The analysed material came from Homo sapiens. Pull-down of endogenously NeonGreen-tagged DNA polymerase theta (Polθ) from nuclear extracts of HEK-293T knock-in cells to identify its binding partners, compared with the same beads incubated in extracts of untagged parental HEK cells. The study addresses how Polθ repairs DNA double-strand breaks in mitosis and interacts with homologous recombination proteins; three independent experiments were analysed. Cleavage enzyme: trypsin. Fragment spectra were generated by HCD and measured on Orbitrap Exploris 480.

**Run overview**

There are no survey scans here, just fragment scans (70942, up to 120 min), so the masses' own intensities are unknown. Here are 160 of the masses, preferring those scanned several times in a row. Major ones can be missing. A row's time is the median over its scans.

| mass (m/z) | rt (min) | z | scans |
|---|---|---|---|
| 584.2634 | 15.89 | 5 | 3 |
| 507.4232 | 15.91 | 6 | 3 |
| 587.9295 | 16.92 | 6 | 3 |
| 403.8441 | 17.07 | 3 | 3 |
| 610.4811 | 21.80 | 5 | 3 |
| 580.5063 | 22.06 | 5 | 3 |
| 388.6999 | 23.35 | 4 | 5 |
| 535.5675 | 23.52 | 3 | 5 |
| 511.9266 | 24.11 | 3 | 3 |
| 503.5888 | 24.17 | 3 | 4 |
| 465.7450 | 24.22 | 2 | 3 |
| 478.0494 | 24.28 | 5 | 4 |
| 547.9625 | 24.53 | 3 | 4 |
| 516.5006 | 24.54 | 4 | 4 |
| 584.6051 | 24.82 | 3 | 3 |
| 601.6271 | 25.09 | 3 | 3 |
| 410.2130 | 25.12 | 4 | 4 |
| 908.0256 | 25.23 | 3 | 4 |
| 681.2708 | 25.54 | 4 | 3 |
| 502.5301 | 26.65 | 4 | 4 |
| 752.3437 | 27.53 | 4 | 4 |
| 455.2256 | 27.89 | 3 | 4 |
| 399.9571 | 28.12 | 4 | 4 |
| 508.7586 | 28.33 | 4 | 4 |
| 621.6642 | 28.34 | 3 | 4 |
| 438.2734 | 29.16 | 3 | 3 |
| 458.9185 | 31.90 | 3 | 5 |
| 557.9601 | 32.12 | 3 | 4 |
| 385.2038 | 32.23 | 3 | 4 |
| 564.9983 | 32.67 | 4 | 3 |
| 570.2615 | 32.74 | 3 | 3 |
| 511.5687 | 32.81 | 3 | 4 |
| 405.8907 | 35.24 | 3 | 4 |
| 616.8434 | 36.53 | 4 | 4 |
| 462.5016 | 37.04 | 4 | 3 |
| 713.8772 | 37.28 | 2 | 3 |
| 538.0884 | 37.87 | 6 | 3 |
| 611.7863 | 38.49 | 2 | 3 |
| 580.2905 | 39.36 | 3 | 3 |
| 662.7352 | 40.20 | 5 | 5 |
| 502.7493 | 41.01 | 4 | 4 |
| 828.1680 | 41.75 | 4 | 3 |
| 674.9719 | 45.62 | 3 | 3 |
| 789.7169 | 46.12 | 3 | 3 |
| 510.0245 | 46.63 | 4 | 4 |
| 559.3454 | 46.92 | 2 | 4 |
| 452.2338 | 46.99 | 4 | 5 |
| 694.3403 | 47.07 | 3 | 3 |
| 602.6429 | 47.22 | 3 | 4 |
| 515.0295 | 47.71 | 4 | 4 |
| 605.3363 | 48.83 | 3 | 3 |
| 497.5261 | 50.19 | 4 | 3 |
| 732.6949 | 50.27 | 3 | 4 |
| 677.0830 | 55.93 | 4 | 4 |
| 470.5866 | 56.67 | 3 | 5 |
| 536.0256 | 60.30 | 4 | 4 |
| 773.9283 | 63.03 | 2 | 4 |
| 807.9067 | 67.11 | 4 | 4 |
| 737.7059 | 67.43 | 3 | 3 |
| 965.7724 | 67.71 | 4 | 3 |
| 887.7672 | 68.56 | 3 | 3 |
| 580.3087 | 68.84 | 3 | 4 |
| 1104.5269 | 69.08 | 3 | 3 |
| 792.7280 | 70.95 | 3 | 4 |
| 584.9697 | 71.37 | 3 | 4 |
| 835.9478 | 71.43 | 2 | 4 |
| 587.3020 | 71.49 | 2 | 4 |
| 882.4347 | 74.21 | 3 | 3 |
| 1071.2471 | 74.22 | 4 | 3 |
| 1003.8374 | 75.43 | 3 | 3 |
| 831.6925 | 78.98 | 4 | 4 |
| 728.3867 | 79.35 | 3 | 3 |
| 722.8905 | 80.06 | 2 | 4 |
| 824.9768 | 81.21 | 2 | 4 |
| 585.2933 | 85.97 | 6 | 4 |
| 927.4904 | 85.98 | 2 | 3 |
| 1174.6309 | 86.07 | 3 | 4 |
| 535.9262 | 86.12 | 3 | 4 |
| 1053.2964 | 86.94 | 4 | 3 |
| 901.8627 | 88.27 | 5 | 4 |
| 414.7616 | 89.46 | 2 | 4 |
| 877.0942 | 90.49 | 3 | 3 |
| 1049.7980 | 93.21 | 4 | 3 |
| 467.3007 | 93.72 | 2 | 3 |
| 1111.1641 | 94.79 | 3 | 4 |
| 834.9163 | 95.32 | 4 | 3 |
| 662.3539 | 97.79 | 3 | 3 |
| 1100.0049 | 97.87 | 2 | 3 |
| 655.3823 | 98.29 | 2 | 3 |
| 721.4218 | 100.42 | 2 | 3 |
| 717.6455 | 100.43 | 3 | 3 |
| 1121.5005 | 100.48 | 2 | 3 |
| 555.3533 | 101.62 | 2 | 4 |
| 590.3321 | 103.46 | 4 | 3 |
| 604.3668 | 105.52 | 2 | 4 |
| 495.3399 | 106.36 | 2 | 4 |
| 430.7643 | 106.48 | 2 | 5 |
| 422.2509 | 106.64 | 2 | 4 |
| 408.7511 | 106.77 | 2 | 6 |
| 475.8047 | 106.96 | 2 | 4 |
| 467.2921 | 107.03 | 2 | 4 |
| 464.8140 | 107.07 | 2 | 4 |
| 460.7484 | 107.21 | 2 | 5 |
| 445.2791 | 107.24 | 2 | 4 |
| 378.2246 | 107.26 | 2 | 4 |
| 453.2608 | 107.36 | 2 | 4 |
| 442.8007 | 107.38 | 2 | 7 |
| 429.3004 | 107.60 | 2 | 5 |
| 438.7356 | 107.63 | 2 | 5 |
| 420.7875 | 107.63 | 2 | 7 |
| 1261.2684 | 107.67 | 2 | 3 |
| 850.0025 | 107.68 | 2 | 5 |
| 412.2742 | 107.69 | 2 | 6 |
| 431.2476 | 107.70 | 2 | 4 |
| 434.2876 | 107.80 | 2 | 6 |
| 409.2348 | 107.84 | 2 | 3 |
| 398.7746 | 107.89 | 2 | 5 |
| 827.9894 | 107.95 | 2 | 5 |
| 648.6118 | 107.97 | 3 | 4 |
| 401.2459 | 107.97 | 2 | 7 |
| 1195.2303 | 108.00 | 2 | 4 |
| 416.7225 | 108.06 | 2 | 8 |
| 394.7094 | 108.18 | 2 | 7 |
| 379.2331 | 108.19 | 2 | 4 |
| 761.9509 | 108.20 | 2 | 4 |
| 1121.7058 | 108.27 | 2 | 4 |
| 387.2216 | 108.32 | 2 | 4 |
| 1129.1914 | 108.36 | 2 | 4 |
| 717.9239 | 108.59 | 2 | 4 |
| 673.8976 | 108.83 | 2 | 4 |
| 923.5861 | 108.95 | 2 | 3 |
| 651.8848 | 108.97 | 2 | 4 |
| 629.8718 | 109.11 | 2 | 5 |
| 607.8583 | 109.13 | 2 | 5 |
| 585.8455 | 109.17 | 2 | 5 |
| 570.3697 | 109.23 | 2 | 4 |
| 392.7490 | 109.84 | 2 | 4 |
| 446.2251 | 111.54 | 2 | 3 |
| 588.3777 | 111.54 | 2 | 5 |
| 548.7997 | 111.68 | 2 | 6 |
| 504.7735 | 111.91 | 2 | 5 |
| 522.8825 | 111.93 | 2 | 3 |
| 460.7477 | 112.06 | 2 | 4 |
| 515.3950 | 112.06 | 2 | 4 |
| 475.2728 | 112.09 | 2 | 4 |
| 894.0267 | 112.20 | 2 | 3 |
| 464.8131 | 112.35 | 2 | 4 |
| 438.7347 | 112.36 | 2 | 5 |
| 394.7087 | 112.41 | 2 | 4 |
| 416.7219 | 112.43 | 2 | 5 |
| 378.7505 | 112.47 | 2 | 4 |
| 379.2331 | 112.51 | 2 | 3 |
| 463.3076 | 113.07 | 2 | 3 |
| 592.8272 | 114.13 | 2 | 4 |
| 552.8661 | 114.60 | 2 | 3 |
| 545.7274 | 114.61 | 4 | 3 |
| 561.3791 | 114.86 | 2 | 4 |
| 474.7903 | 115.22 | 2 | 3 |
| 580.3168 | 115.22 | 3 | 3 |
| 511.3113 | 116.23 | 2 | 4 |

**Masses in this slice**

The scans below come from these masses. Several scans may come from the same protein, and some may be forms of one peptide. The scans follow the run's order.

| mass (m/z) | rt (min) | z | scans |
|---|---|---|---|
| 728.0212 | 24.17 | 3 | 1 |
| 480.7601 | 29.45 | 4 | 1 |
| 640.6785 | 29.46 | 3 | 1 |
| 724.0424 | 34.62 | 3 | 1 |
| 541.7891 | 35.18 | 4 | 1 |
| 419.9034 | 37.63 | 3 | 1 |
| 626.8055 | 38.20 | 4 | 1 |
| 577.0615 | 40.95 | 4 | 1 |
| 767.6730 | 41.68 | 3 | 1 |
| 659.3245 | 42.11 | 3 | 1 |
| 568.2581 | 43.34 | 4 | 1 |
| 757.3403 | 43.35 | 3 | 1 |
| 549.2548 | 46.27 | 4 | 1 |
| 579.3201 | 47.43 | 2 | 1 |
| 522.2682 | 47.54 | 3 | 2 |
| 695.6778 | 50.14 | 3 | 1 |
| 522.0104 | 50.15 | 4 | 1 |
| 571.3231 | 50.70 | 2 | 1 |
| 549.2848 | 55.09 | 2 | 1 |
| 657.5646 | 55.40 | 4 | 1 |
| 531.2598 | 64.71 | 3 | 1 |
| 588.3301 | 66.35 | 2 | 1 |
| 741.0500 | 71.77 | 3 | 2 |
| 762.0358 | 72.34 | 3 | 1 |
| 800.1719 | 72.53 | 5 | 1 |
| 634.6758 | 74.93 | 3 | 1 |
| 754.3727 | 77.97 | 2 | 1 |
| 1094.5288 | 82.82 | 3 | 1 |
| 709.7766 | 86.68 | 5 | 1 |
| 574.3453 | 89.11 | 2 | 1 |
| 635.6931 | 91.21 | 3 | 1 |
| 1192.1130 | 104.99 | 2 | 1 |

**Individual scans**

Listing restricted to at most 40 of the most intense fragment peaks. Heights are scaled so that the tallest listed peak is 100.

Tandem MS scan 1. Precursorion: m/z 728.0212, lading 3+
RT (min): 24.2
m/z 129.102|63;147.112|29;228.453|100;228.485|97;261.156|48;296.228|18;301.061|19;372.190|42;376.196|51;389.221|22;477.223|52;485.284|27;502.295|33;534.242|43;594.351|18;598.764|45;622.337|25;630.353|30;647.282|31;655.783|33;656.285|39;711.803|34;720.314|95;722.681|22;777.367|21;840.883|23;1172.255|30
Peak annotations: 147.112 = y1 | 261.156 = y2 | 389.221 = y3 | 502.295 = y4 | 630.353 = y5 | 485.284 = b4 | 622.337 = b5 | 376.196 = b6^2 | 477.223 = b8^2 | 534.242 = b9^2 | 598.764 = b10^2 | 655.783 = b11^2 | 720.314 = b12^2 | 840.883 = b14^2 | 129.102 = y1-H2O | 372.190 = y3-NH3 | 647.282 = b11-NH3^2 | 711.803 = b12-NH3^2 | 656.285 = b11^2+i
Candidates:
1) RVTQHESDNENEIQIQNK	0.99

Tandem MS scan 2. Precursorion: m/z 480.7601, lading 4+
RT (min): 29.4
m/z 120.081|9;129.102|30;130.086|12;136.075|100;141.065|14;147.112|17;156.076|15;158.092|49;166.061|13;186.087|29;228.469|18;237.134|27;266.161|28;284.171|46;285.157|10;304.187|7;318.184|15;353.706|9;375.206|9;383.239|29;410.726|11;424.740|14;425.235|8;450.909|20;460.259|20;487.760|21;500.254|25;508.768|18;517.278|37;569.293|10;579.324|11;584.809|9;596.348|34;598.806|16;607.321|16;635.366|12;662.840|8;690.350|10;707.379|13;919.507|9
Peak annotations: 147.112 = y1 | 284.171 = y2 | 383.239 = y3 | 596.348 = y5 | 186.087 = b2 | 285.157 = b3 | 410.726 = b7^2 | 919.507 = b8 | 460.259 = b8^2 | 517.278 = b9^2 | 598.806 = b10^2 | 662.840 = b11^2 | 129.102 = y1-H2O | 130.086 = y1-NH3 | 266.161 = y2-H2O | 579.324 = y5-NH3 | 707.379 = y6-NH3 | 508.768 = b9-NH3^2 | 158.092 = a2 | 237.134 = internal VH | 136.075 = imm(Y)
Candidates:
1) NAVIRHEVNYQNVVHK	0.99

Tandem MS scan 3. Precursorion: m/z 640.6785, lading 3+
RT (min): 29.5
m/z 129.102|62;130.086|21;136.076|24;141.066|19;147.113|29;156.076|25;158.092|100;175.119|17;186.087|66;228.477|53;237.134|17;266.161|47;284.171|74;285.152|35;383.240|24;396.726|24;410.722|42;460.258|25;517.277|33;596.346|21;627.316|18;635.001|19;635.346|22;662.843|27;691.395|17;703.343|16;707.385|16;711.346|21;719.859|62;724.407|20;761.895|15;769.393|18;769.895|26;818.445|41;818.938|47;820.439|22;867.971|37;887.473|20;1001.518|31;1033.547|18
The same neutral mass as scan 2, at another charge and at about the same time. Shared peaks include scan 2's b7^2, b8^2, b9^2, b11^2, y1, y2, y3 and y5.
Peak annotations: 147.113 = y1 | 284.171 = y2 | 383.240 = y3 | 596.346 = y5 | 724.407 = y6 | 887.473 = y7 | 1001.518 = y8 | 761.895 = y12^2 | 818.445 = y13^2 | 867.971 = y14^2 | 186.087 = b2 | 285.152 = b3 | 691.395 = b6 | 820.439 = b7 | 410.722 = b7^2 | 460.258 = b8^2 | 1033.547 = b9 | 517.277 = b9^2 | 662.843 = b11^2 | 719.859 = b12^2 | 769.393 = b13^2 | 818.938 = b14^2 | 129.102 = y1-H2O | 130.086 = y1-NH3 | 266.161 = y2-H2O | 707.385 = y6-NH3 | 711.346 = b12-NH3^2 | 158.092 = a2 | 635.001 = prec-NH3^3 | 237.134 = internal VH | 136.076 = imm(Y) | 769.895 = b13^2+i
Candidates:
1) NAVIRHEVNYQNVVHK	0.99

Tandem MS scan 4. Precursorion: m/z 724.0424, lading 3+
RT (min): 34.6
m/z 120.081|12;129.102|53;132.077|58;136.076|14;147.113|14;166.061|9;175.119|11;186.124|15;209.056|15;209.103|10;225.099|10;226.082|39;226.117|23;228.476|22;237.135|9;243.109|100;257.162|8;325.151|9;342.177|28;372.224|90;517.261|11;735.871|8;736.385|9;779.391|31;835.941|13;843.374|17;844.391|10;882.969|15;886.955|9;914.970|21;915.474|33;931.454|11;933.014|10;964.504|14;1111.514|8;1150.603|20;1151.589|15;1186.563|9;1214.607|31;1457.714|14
Peak annotations: 147.113 = y1 | 372.224 = y3 | 1214.607 = y10 | 735.871 = y13^2 | 779.391 = y14^2 | 835.941 = y15^2 | 914.970 = y17^2 | 964.504 = y18^2 | 243.109 = b2 | 342.177 = b3 | 129.102 = y1-H2O | 257.162 = y2-H2O | 1150.603 = y10-CH4SO | 882.969 = y17-CH4SO^2 | 225.099 = b2-H2O | 226.082 = b2-NH3 | 325.151 = b3-NH3 | 186.124 = internal GK | 226.117 = internal PQ | 120.081 = imm(F) | 915.474 = y17^2+i
Candidates:
1) NQVGTISAGKPM[+15.9949]FSHQVPQK	0.90

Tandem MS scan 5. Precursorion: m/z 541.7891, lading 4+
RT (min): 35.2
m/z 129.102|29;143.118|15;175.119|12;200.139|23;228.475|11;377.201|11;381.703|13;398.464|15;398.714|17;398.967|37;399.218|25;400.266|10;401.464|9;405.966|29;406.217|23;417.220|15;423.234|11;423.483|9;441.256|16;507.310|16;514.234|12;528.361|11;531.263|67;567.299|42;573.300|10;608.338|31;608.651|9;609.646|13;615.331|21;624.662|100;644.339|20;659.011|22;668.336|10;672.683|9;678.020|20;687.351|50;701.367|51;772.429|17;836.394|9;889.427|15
Peak annotations: 400.266 = y3 | 528.361 = y4 | 772.429 = y6 | 507.310 = y8^2 | 608.338 = y10^2 | 608.651 = y15^3 | 836.394 = b7 | 129.102 = y1-H2O | 200.139 = a2
Candidates:
1) NLLHDNELSDLKEDKPRK	0.90

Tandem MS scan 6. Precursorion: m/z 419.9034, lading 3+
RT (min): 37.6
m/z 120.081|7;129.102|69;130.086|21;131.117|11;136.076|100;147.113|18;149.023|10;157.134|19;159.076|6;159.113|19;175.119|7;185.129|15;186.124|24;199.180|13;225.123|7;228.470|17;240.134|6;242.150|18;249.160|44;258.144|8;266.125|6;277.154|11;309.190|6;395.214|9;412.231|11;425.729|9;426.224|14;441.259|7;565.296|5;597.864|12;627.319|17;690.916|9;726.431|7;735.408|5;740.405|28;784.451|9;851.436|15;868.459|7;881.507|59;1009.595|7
Peak annotations: 147.113 = y1 | 412.231 = y3 | 627.319 = y5 | 740.405 = y6 | 868.459 = y7 | 277.154 = b2 | 129.102 = y1-H2O | 130.086 = y1-NH3 | 258.144 = y2-NH3 | 851.436 = y7-NH3 | 425.729 = y7-H2O^2 | 426.224 = y7-NH3^2 | 249.160 = a2 | 242.150 = internal LQ | 266.125 = internal QH | 136.076 = imm(Y)
Candidates:
1) LYLQLSQHQK	0.99

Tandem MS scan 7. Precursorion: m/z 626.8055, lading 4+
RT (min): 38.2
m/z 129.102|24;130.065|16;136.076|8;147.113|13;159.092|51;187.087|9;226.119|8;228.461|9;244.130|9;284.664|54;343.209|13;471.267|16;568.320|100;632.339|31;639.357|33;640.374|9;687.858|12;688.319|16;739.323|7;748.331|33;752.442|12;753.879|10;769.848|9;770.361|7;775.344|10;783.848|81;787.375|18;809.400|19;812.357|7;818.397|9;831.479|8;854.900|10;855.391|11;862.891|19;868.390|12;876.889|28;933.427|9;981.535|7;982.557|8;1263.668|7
Peak annotations: 343.209 = y3 | 471.267 = y4 | 568.320 = y5 | 284.664 = y5^2 | 639.357 = y6 | 752.442 = y7 | 748.331 = b14^2 | 783.848 = b15^2 | 876.889 = b16^2 | 933.427 = b17^2 | 739.323 = b14-H2O^2 | 226.119 = internal PQ | 159.092 = imm(W)
Candidates:
1) GSQSSHQRPGEQSEAWLAPQAPR	0.90

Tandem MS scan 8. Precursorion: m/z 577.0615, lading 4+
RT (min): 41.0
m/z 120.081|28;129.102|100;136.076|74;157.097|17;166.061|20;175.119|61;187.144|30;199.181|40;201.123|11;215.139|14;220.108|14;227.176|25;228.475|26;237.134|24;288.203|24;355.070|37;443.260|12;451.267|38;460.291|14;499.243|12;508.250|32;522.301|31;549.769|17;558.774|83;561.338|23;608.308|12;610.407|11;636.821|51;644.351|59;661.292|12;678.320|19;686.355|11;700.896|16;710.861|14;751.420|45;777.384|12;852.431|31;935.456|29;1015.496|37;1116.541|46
Peak annotations: 175.119 = y1 | 443.260 = y7^2 | 610.407 = b5 | 710.861 = b12^2 | 644.351 = b11-H2O^2
Candidates:
1) LRNLLHDNELSDLKEDKPR	0.60

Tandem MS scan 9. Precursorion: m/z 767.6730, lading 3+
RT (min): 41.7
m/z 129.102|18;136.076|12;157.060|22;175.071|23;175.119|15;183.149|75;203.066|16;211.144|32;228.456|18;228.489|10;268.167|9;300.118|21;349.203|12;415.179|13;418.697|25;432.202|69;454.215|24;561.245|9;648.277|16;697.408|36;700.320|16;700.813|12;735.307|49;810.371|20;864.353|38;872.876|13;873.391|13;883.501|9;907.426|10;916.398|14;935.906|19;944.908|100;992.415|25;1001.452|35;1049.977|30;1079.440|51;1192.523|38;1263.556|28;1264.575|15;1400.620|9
Peak annotations: 175.119 = y1 | 432.202 = y4 | 561.245 = y5 | 648.277 = y6 | 735.307 = y7 | 864.353 = y8 | 992.415 = y9 | 1079.440 = y10 | 1192.523 = y11 | 1263.556 = y12 | 1400.620 = y13 | 700.813 = y13^2 | 872.876 = y16^2 | 916.398 = y17^2 | 944.908 = y18^2 | 1001.452 = y19^2 | 1049.977 = y20^2 | 700.320 = y20^3 | 203.066 = b2 | 300.118 = b3 | 415.179 = y4-NH3 | 935.906 = y18-H2O^2 | 175.071 = a2 | 183.149 = internal PL-CO | 211.144 = internal PL | 268.167 = internal PLG
Candidates:
1) SDPLGSTQDHALSQESSEPGCR	0.99

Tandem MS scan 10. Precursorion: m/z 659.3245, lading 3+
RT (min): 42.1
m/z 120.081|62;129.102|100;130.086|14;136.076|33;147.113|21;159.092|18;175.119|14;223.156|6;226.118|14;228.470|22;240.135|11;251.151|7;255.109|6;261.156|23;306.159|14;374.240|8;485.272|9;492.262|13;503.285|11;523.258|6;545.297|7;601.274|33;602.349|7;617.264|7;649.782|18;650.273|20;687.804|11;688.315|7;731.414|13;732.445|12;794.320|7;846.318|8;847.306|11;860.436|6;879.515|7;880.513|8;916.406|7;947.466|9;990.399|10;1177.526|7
Peak annotations: 147.113 = y1 | 261.156 = y2 | 374.240 = y3 | 503.285 = y4 | 602.349 = y5 | 860.436 = y7 | 947.466 = y8 | 1177.526 = y10 | 485.272 = b4 | 687.804 = b11^2 | 129.102 = y1-H2O | 130.086 = y1-NH3 | 240.135 = b2-H2O | 159.092 = imm(W)
Candidates:
1) KENLKWDDSEEVEINK	0.99

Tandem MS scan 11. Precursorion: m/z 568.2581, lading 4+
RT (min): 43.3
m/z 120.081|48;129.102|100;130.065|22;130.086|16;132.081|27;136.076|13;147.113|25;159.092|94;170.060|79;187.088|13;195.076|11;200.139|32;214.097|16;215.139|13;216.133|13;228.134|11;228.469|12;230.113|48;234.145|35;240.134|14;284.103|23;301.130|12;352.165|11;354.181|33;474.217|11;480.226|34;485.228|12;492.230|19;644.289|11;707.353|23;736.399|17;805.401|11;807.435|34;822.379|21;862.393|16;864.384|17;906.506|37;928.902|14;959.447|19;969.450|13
Peak annotations: 147.113 = y1 | 234.145 = y2 | 492.230 = y4 | 707.353 = y6 | 354.181 = y6^2 | 822.379 = y7 | 969.450 = y8 | 485.228 = y8^2 | 864.384 = y15^2 | 928.902 = y16^2 | 301.130 = b2 | 129.102 = y1-H2O | 130.086 = y1-NH3 | 216.133 = y2-H2O | 474.217 = y4-H2O | 284.103 = b2-NH3 | 200.139 = internal NL-CO | 228.134 = internal NL | 120.081 = imm(F) | 159.092 = imm(W)
Candidates:
1) WNLEAEKEDGEFDSKEESK	0.99

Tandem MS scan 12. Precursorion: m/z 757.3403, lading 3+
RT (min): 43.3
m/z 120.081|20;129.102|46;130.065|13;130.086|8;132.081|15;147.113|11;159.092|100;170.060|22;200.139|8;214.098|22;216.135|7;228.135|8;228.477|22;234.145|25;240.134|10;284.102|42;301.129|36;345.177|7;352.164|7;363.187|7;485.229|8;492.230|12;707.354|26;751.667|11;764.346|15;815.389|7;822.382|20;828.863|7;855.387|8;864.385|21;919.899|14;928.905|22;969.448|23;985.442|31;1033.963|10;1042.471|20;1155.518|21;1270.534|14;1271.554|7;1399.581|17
The same neutral mass as scan 11, at another charge and at about the same time. Recurring here: that scan's y2, y4, y6, y7, y8, y8^2, y15^2 and y16^2.
Peak annotations: 147.113 = y1 | 234.145 = y2 | 363.187 = y3 | 492.230 = y4 | 707.354 = y6 | 822.382 = y7 | 969.448 = y8 | 485.229 = y8^2 | 1155.518 = y10 | 1270.534 = y11 | 1399.581 = y12 | 764.346 = y13^2 | 828.863 = y14^2 | 864.385 = y15^2 | 928.905 = y16^2 | 985.442 = y17^2 | 1042.471 = y18^2 | 301.129 = b2 | 129.102 = y1-H2O | 130.086 = y1-NH3 | 216.135 = y2-H2O | 345.177 = y3-H2O | 855.387 = y15-H2O^2 | 919.899 = y16-H2O^2 | 1033.963 = y18-NH3^2 | 284.102 = b2-NH3 | 751.667 = prec-NH3^3 | 200.139 = internal NL-CO | 228.135 = internal NL | 120.081 = imm(F) | 159.092 = imm(W)
Candidates:
1) WNLEAEKEDGEFDSKEESK	0.99

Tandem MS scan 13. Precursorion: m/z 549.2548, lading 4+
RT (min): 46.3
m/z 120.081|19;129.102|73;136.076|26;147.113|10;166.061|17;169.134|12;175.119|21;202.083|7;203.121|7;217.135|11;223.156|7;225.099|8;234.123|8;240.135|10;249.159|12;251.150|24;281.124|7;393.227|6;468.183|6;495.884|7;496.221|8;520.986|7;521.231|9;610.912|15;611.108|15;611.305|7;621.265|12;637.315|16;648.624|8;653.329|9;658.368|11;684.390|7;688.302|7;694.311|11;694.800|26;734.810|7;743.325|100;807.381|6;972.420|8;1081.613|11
Peak annotations: 175.119 = y1 | 393.227 = y3 | 621.265 = y10^2 | 694.800 = y11^2 | 743.325 = y12^2 | 495.884 = y12^3 | 807.381 = y13^2 | 648.624 = y16^3 | 694.311 = y17^3 | 520.986 = y17^4 | 251.150 = b2 | 734.810 = y12-NH3^2 | 223.156 = a2 | 202.083 = internal SN | 225.099 = internal HS | 468.183 = internal HSNE | 120.081 = imm(F) | 496.221 = y12^3+i
Candidates:
1) IHSNEKPFVCRE[-18.0106]CEM[+15.9949]AFR	0.20
2) IHSNEKPFVCRECE[-18.0106]M[+15.9949]AFR	0.20
The peaks do not settle the modification site.

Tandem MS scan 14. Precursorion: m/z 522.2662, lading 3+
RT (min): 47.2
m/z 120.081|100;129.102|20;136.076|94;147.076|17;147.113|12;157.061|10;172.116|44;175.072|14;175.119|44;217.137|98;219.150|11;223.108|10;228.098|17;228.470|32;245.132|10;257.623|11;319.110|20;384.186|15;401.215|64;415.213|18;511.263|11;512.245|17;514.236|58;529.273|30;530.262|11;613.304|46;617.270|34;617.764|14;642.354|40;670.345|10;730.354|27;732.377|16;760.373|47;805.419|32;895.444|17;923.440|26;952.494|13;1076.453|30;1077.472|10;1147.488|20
Peak annotations: 175.119 = y1 | 401.215 = y3 | 529.273 = y4 | 642.354 = y5 | 805.419 = y6 | 952.494 = y7 | 514.236 = b4 | 257.623 = b4^2 | 613.304 = b5 | 760.373 = b6 | 923.440 = b7 | 384.186 = y3-NH3 | 511.263 = y4-H2O | 512.245 = y4-NH3 | 732.377 = a6 | 895.444 = a7 | 120.081 = imm(F) | 136.076 = imm(Y)
Candidates:
1) QRNDVFYLQPER	0.99

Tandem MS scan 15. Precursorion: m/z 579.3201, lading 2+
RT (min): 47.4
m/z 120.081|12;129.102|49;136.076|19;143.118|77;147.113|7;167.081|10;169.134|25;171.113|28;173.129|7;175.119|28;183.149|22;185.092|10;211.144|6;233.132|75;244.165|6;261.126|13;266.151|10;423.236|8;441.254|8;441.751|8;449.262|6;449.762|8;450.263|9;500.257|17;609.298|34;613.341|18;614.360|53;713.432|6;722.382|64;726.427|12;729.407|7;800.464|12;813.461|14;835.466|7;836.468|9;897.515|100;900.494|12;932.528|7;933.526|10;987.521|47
Peak annotations: 175.119 = y1 | 614.360 = y6 | 713.432 = y7 | 800.464 = y8 | 897.515 = y9 | 449.262 = y9^2 | 261.126 = b2 | 233.132 = a2
Candidates:
1) M[+15.9949]LPSVPATAVR	0.99

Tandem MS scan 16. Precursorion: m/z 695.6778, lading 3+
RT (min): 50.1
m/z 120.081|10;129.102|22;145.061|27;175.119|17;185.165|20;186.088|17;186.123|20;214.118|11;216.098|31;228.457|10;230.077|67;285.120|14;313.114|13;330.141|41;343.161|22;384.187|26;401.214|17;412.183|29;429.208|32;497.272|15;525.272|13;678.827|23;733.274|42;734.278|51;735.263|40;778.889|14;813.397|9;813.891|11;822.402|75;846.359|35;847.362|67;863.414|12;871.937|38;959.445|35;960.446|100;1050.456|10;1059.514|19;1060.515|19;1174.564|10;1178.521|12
Peak annotations: 175.119 = y1 | 678.827 = y11^2 | 778.889 = y13^2 | 822.402 = y14^2 | 871.937 = y15^2 | 230.077 = b2 | 343.161 = b3 | 813.891 = y14-NH3^2
Candidates:
1) DNLVSSIHTDDSLEVERR	0.90

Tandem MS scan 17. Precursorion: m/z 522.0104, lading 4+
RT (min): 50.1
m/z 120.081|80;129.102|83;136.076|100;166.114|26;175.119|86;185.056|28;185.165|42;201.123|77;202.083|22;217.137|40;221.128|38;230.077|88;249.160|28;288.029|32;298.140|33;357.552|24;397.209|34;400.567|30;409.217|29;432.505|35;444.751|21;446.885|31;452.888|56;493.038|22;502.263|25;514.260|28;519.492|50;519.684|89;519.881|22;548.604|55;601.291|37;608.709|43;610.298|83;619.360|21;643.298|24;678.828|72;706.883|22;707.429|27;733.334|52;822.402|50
Same neutral mass as scan 16, in a different charge state and at about the same time. Shared peaks include that scan's b2, y1, y11^2 and y14^2.
Peak annotations: 175.119 = y1 | 166.114 = y2^2 | 444.751 = y7^2 | 502.263 = y8^2 | 610.298 = y10^2 | 678.828 = y11^2 | 452.888 = y11^3 | 822.402 = y14^2 | 548.604 = y14^3 | 230.077 = b2 | 601.291 = y10-H2O^2 | 202.083 = a2 | 514.260 = internal EVER
Candidates:
1) DNLVSSIHTDDSLEVERR	0.90

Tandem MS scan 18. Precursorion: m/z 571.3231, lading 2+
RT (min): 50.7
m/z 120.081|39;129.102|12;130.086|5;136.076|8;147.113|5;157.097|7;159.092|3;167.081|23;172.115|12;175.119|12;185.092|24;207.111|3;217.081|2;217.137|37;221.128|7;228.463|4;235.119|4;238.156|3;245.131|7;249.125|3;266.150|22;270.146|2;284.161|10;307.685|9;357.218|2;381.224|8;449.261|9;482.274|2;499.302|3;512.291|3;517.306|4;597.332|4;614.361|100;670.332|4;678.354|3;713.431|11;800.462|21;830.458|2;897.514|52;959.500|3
Against scan 15, this peptide measures about 15.99 Da lighter. Recurring here: that scan's y1, y6, y7, y8, y9 and y9^2. Shifted by that mass: scan 15's b2 to 245.131.
Peak annotations: 175.119 = y1 | 517.306 = y5 | 614.361 = y6 | 307.685 = y6^2 | 713.431 = y7 | 357.218 = y7^2 | 800.462 = y8 | 897.514 = y9 | 449.261 = y9^2 | 245.131 = b2 | 499.302 = y5-H2O | 597.332 = y6-NH3 | 217.137 = a2 | 157.097 = internal PS-CO | 167.081 = internal PS-H2O | 185.092 = internal PS | 266.150 = internal PSV-H2O | 270.146 = internal PAT | 284.161 = internal PSV
Candidates:
1) MLPSVPATAVR	0.99

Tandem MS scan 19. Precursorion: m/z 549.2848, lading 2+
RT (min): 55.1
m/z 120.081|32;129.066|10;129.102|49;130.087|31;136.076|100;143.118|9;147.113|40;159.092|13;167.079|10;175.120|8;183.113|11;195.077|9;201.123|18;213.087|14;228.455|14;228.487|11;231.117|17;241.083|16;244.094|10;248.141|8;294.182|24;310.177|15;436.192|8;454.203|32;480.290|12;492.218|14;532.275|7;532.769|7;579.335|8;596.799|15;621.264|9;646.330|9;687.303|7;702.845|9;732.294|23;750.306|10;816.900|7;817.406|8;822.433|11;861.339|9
Peak annotations: 147.113 = y1 | 294.182 = y2 | 480.290 = y4 | 822.433 = y7 | 129.102 = y1-H2O | 130.087 = y1-NH3 | 687.303 = b6-H2O | 248.141 = a2 | 120.081 = imm(F)
Candidates:
1) QFDQVSVFK	0.85

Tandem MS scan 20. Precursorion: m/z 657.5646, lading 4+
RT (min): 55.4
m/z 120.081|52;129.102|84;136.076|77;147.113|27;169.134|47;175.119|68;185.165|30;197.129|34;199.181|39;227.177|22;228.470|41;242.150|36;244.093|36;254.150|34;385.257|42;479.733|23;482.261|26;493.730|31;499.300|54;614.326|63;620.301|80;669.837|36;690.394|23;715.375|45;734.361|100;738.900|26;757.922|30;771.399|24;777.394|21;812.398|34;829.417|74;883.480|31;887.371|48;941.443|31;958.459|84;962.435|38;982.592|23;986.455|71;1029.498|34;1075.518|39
Peak annotations: 175.119 = y1 | 385.257 = y3 | 499.300 = y4 | 614.326 = y5 | 715.375 = y6 | 829.417 = y7 | 958.459 = y8 | 479.733 = y8^2 | 1029.498 = y9 | 986.455 = b8 | 493.730 = b8^2 | 620.301 = b11^2 | 669.837 = b12^2 | 734.361 = b13^2 | 812.398 = y7-NH3 | 941.443 = y8-NH3 | 169.134 = internal VP-CO | 197.129 = internal VP | 244.093 = internal NE | 254.150 = internal PVG | 482.261 = internal PVGVE
Candidates:
1) KRNEDDEVPVGVEMAENTDNPLR	0.99

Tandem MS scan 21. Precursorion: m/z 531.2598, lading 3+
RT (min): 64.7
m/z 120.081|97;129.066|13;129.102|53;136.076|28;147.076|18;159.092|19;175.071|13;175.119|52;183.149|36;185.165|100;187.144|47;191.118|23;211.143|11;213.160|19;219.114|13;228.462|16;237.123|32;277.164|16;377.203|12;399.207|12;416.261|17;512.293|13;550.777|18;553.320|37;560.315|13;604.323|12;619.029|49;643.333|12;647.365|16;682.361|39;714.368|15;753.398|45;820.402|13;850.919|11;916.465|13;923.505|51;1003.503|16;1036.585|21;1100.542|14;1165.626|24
Peak annotations: 175.119 = y1 | 682.361 = y5 | 916.465 = y7 | 1003.503 = y8 | 1100.542 = y9 | 550.777 = y9^2 | 219.114 = b2 | 191.118 = a2 | 120.081 = imm(F) | 159.092 = imm(W)
Candidates:
1) AFSWPSSFQIHER	0.99
Probable second peptide in the scan: LVSSEQALKELGLAEHQLR, 4+, precursor 531.05. Ions: 213.160 = b2 | 416.261 = y3 | 553.320 = y4 | 753.398 = y6 | 923.505 = y8 | 1036.585 = y9 | 1165.626 = y10

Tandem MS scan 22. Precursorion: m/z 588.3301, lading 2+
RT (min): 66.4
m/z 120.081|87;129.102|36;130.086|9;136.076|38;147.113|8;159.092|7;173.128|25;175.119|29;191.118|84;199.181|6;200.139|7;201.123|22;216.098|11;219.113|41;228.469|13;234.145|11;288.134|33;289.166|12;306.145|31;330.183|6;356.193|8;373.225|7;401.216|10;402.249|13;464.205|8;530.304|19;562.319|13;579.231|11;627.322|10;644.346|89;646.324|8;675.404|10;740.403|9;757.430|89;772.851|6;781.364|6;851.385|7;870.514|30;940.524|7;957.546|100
Peak annotations: 175.119 = y1 | 402.249 = y3 | 530.304 = y4 | 644.346 = y5 | 757.430 = y6 | 870.514 = y7 | 957.546 = y8 | 219.113 = b2 | 306.145 = b3 | 627.322 = y5-NH3 | 740.403 = y6-NH3 | 940.524 = y8-NH3 | 288.134 = b3-H2O | 401.216 = b4-H2O | 191.118 = a2 | 173.128 = internal SL-CO | 201.123 = internal SL | 356.193 = internal LNQ | 120.081 = imm(F)
Candidates:
1) AFSLLNQLNR	0.99

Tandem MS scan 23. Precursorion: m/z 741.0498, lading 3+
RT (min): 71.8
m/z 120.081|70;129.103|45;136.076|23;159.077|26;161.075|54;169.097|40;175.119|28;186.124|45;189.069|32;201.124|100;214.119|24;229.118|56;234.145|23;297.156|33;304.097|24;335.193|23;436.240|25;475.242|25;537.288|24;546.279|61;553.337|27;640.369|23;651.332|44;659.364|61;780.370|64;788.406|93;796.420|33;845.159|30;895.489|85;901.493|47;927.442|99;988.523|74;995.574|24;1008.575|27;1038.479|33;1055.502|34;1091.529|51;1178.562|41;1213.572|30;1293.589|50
Peak annotations: 234.145 = y2 | 335.193 = y3 | 436.240 = y4 | 537.288 = y5 | 651.332 = y6 | 780.370 = y7 | 927.442 = y8 | 1055.502 = y9 | 1213.572 = y11 | 229.118 = b2 | 796.420 = b7 | 895.489 = b8 | 1008.575 = b9 | 129.103 = y1-H2O | 1038.479 = y9-NH3 | 201.124 = a2 | 159.077 = internal SA | 553.337 = internal PKDVI | 640.369 = internal PKDVIS | 120.081 = imm(F)
Candidates:
1) DILNPKDVISAQFENTTTSK	0.99
Probable second peptide in the scan: GMDSCSLEIANWR, 2+, precursor 741.33. Ions: 175.119 = y1 | 189.069 = b2 | 304.097 = b3 | 475.242 = y3 | 546.279 = y4 | 659.364 = y5 | 788.406 = y6 | 901.493 = y7 | 988.523 = y8 | 1091.529 = y9 | 1178.562 = y10 | 1293.589 = y11

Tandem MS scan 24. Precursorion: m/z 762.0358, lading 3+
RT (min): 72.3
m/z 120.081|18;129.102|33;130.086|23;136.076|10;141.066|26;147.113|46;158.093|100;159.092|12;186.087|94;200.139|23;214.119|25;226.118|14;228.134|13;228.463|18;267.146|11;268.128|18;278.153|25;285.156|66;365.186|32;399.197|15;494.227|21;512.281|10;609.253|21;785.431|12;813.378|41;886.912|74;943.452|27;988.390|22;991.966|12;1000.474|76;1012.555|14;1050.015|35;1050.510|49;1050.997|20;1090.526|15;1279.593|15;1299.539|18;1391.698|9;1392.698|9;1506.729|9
Peak annotations: 147.113 = y1 | 278.153 = y2 | 365.186 = y3 | 494.227 = y4 | 609.253 = y5 | 988.390 = y8 | 1299.539 = y11 | 813.378 = y14^2 | 886.912 = y15^2 | 943.452 = y16^2 | 1000.474 = y17^2 | 1050.015 = y18^2 | 186.087 = b2 | 285.156 = b3 | 399.197 = b4 | 512.281 = b5 | 129.102 = y1-H2O | 130.086 = y1-NH3 | 991.966 = y17-NH3^2 | 267.146 = b3-H2O | 268.128 = b3-NH3 | 158.093 = a2 | 200.139 = internal NI-CO | 214.119 = internal VN | 228.134 = internal NI | 120.081 = imm(F) | 136.076 = imm(Y) | 1050.510 = y18^2+i
Candidates:
1) NAVNIFGLRPVDYTDDESMK	0.99

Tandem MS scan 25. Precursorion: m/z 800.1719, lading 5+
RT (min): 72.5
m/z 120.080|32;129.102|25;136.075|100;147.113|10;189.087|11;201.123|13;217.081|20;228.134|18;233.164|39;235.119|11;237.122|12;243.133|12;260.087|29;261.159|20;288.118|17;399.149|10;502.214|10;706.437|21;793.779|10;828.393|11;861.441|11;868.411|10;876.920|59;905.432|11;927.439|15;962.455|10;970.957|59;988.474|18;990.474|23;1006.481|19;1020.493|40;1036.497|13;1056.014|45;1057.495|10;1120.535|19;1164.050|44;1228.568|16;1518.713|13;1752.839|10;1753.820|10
Peak annotations: 147.113 = y1 | 1518.713 = y12 | 828.393 = y13^2 | 1752.839 = y14 | 876.920 = y14^2 | 927.439 = y15^2 | 970.957 = y16^2 | 1020.493 = y17^2 | 1056.014 = y18^2 | 1120.535 = y19^2 | 1164.050 = y20^2 | 1228.568 = y21^2 | 261.159 = b2 | 905.432 = b8 | 1006.481 = b9 | 129.102 = y1-H2O | 868.411 = y14-NH3^2 | 962.455 = y16-NH3^2 | 988.474 = b9-H2O | 233.164 = a2 | 189.087 = internal ST | 217.081 = internal ES | 228.134 = internal LN | 235.119 = internal PH | 243.133 = internal LE | 260.087 = internal SGD | 288.118 = internal SEA | 120.080 = imm(F) | 136.075 = imm(Y)
Candidates:
1) IFEKDQGSTYSGDLESEAVSTPHSWEEELNHYALK	0.90

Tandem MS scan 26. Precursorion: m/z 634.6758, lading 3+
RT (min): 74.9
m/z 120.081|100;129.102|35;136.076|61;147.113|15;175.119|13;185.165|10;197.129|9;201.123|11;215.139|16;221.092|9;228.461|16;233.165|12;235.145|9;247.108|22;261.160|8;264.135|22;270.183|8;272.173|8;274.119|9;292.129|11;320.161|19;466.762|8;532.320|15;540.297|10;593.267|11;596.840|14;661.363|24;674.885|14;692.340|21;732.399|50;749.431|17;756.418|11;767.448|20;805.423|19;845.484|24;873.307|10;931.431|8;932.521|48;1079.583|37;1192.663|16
Peak annotations: 147.113 = y1 | 532.320 = y4 | 661.363 = y5 | 732.399 = y6 | 845.484 = y7 | 932.521 = y8 | 466.762 = y8^2 | 1079.583 = y9 | 540.297 = y9^2 | 1192.663 = y10 | 596.840 = y10^2 | 674.885 = y12^2 | 756.418 = y13^2 | 292.129 = b2 | 129.102 = y1-H2O | 274.119 = b2-H2O | 593.267 = b5-H2O | 692.340 = b6-H2O | 805.423 = b7-H2O | 264.135 = a2 | 201.123 = internal SL | 221.092 = internal YG | 233.165 = internal LF-CO | 261.160 = internal LF | 270.183 = internal GVL | 320.161 = internal VYG | 120.081 = imm(F) | 136.076 = imm(Y)
Candidates:
1) QYVYGVLFSLAETQRK	0.99

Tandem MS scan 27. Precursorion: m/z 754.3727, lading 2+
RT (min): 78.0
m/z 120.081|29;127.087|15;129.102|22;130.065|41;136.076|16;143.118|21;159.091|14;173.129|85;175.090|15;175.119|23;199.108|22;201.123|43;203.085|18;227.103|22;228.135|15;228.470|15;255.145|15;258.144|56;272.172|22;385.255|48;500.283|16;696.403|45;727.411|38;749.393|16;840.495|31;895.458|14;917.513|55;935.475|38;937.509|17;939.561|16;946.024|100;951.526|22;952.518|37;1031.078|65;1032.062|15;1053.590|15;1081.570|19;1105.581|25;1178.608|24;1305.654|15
Peak annotations: 175.119 = y1 | 749.393 = y6 | 935.475 = y7 | 1105.581 = y9 | 1305.654 = y11 | 203.085 = b2 | 175.090 = a2 | 120.081 = imm(F) | 159.091 = imm(W)
Candidates:
1) AMAEGLWEQGFLR	0.90
Probable second peptide in the scan: SLGLGPGERVEVQVLNIDIPR, 3+, precursor 754.43. Ions: 201.123 = b2 | 258.144 = b3 | 272.172 = y2 | 385.255 = y3 | 500.283 = y4 | 727.411 = y6 | 840.495 = y7 | 939.561 = y8

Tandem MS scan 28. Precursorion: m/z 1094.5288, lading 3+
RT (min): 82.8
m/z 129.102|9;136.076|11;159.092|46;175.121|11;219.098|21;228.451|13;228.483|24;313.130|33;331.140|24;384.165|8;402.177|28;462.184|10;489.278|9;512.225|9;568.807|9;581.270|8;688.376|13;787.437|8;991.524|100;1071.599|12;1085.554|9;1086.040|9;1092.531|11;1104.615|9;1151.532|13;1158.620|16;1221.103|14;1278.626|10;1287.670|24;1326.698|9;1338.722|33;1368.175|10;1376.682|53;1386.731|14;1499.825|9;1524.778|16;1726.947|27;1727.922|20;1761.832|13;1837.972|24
Peak annotations: 175.121 = y1 | 581.270 = y5 | 991.524 = y9 | 1104.615 = y10 | 1338.722 = y12 | 1524.778 = y14 | 1092.531 = y21^2 | 1221.103 = y24^2 | 1278.626 = y25^2 | 1376.682 = y27^2 | 331.140 = b3 | 402.177 = b4 | 1368.175 = y27-NH3^2 | 313.130 = b3-H2O | 384.165 = b4-H2O | 512.225 = b5-H2O | 159.092 = imm(W)
Candidates:
1) GSWAQPVDTGVSEASLGDGEPHIPSLLSMSTR	0.90

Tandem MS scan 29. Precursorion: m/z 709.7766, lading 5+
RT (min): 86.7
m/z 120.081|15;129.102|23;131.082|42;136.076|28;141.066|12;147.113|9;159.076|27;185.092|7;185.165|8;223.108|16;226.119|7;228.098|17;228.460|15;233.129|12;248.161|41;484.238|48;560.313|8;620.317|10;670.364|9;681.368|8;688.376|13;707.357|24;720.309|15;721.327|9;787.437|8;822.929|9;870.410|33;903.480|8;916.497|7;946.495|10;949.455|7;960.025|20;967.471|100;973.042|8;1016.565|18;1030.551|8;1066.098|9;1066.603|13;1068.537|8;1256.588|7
Peak annotations: 147.113 = y1 | 248.161 = y2 | 620.317 = y5 | 707.357 = y6 | 870.410 = y7 | 967.471 = y8 | 484.238 = y8^2 | 1068.537 = y9 | 1256.588 = y11 | 159.076 = b2 | 721.327 = b7 | 129.102 = y1-H2O | 949.455 = y8-H2O | 141.066 = b2-H2O | 228.098 = b3-H2O | 1030.551 = b19-NH3^2 | 131.082 = a2 | 185.092 = internal SP | 136.076 = imm(Y)
Candidates:
1) GTSYQSPHGIPIDLLDRLLIVSTTPYSEKDTK	0.90

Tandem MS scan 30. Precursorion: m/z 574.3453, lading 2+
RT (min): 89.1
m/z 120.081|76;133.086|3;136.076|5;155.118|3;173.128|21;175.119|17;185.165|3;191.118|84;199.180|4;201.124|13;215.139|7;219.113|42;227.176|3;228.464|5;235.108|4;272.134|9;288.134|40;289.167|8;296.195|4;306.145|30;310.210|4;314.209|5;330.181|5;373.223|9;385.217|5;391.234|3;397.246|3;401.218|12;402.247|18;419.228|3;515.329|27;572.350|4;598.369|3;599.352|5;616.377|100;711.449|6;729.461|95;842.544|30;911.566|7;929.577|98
Peak annotations: 175.119 = y1 | 402.247 = y3 | 515.329 = y4 | 616.377 = y5 | 729.461 = y6 | 842.544 = y7 | 929.577 = y8 | 219.113 = b2 | 306.145 = b3 | 419.228 = b4 | 272.134 = y2-NH3 | 385.217 = y3-NH3 | 598.369 = y5-H2O | 599.352 = y5-NH3 | 711.449 = y6-H2O | 911.566 = y8-H2O | 288.134 = b3-H2O | 401.218 = b4-H2O | 191.118 = a2 | 391.234 = a4 | 173.128 = internal SL-CO | 199.180 = internal LL-CO | 201.124 = internal SL | 215.139 = internal LT | 227.176 = internal LL | 235.108 = internal FS | 296.195 = internal SLL-H2O | 314.209 = internal SLL | 120.081 = imm(F)
Candidates:
1) AFSLLTLLNR	0.99

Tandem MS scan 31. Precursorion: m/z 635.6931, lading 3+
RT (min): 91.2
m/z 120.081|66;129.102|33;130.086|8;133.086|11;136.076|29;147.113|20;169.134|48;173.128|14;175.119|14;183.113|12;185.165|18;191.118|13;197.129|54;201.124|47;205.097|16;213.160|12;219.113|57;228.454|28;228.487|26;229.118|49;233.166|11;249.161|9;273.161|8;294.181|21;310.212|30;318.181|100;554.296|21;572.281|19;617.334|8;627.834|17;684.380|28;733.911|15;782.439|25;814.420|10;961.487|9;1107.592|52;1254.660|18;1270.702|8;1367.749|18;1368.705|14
Peak annotations: 147.113 = y1 | 294.181 = y2 | 1107.592 = y9 | 554.296 = y9^2 | 1254.660 = y10 | 627.834 = y10^2 | 1367.749 = y11 | 684.380 = y11^2 | 733.911 = y12^2 | 782.439 = y13^2 | 229.118 = b2 | 129.102 = y1-H2O | 130.086 = y1-NH3 | 201.124 = a2 | 310.212 = internal LPV | 318.181 = internal LGF | 120.081 = imm(F)
Candidates:
1) LDLPVLFPNRLGFEFK	0.99

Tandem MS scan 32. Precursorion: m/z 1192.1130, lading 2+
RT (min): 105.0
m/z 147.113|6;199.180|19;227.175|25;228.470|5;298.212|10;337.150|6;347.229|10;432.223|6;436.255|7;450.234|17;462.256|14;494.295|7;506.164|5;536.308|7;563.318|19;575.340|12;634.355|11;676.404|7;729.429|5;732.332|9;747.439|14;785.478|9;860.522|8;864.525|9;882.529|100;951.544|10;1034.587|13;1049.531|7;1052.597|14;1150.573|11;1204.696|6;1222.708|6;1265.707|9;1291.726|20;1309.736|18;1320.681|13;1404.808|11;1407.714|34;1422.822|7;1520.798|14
Peak annotations: nothing assigned
Candidates: not identified

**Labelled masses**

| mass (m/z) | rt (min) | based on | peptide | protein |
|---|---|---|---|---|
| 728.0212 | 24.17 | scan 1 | RVTQHESDNENEIQIQNK | ZMYM4 |
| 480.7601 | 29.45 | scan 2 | NAVIRHEVNYQNVVHK | ZMYM4 |
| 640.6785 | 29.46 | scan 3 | NAVIRHEVNYQNVVHK | ZMYM4 |
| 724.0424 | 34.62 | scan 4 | NQVGTISAGKPM[+15.9949]FSHQVPQK | FAM120C |
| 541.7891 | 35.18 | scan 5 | NLLHDNELSDLKEDKPRK | BARD1 |
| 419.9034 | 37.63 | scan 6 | LYLQLSQHQK | ZNF780A |
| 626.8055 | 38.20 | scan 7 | GSQSSHQRPGEQSEAWLAPQAPR | ZSCAN32 |
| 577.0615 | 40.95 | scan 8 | LRNLLHDNELSDLKEDKPR (uncertain) | BARD1, if the peptide is right |
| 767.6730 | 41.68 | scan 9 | SDPLGSTQDHALSQESSEPGCR | ZMYM4 |
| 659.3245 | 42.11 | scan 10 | KENLKWDDSEEVEINK | ZSCAN32 |
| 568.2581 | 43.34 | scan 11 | WNLEAEKEDGEFDSKEESK | BARD1 |
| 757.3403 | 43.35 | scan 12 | WNLEAEKEDGEFDSKEESK | BARD1 |
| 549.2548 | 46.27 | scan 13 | IHSNEKPFVCRE[-18.0106]CEM[+15.9949]AFR (only a guess) | ZNF780A (or a close relative), if the peptide is right |
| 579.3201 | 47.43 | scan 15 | M[+15.9949]LPSVPATAVR | ZMYM4 |
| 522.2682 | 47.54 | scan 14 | QRNDVFYLQPER | ZMYM4 |
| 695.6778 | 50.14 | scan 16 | DNLVSSIHTDDSLEVERR | ZMYM4 |
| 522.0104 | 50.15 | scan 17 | DNLVSSIHTDDSLEVERR | ZMYM4 |
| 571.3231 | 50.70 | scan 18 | MLPSVPATAVR | ZMYM4 |
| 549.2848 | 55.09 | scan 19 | QFDQVSVFK | ZMYM4 |
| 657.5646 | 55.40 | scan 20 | KRNEDDEVPVGVEMAENTDNPLR | ZMYM4 |
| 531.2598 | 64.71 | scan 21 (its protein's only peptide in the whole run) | AFSWPSSFQIHER | ZNF709 (rests on one peptide) |
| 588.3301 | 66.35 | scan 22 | AFSLLNQLNR | ZNF780A (or a close relative) |
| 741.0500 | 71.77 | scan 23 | DILNPKDVISAQFENTTTSK | ZMYM4 |
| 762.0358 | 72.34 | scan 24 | NAVNIFGLRPVDYTDDESMK | BARD1 |
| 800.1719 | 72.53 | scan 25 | IFEKDQGSTYSGDLESEAVSTPHSWEEELNHYALK | ZMYM4 |
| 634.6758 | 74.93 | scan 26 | QYVYGVLFSLAETQRK | FAM120C |
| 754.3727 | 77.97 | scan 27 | AMAEGLWEQGFLR | ZSCAN32 |
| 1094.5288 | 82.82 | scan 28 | GSWAQPVDTGVSEASLGDGEPHIPSLLSMSTR | FAM120C |
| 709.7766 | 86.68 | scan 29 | GTSYQSPHGIPIDLLDRLLIVSTTPYSEKDTK | RUVBL2 |
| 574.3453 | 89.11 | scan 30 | AFSLLTLLNR | ZNF780A |
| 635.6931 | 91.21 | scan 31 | LDLPVLFPNRLGFEFK | ZSCAN32 |
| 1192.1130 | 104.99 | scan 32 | unassigned | - |

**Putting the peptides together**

- Scans 1, 2, 3, 9, 14, 15, 16, 17, 18, 19, 20, 23 and 25: 10 peptides of Zinc finger MYM-type protein 4 (ZMYM4, Q5VZL5). These scans cover residues 99-133, 141-149, 328-338, 395-414, 450-465, 1081-1115, 1244-1265, 1445-1467 and 1486-1497 of its 1548 residues.
- Scans 4, 26 and 28: 3 peptides of Constitutive coactivator of PPAR-gamma-like protein 2 (FAM120C, Q9NX05). These scans cover residues 434-453, 559-590 and 659-674 of its 1096 residues.
- Scans 5, 11, 12 and 24: 3 peptides of BRCA1-associated RING domain protein 1 (BARD1, Q99728). These scans cover residues 113-130, 218-236 and 521-540 of its 777 residues. Scan 8 may belong here too.
- Scans 6, 22 and 30: 3 peptides of Zinc finger protein 780A (ZNF780A, O75290). These scans cover residues 229-238, 369-378 and 512-521 of its 641 residues. 1 of the peptides could also come from a close relative. Scan 13 may belong here too.
- Scans 7, 10, 27 and 31: 4 peptides of Zinc finger and SCAN domain-containing protein 32 (ZSCAN32, Q9NX65). These scans cover residues 164-186, 289-301, 401-416 and 421-436 of its 697 residues.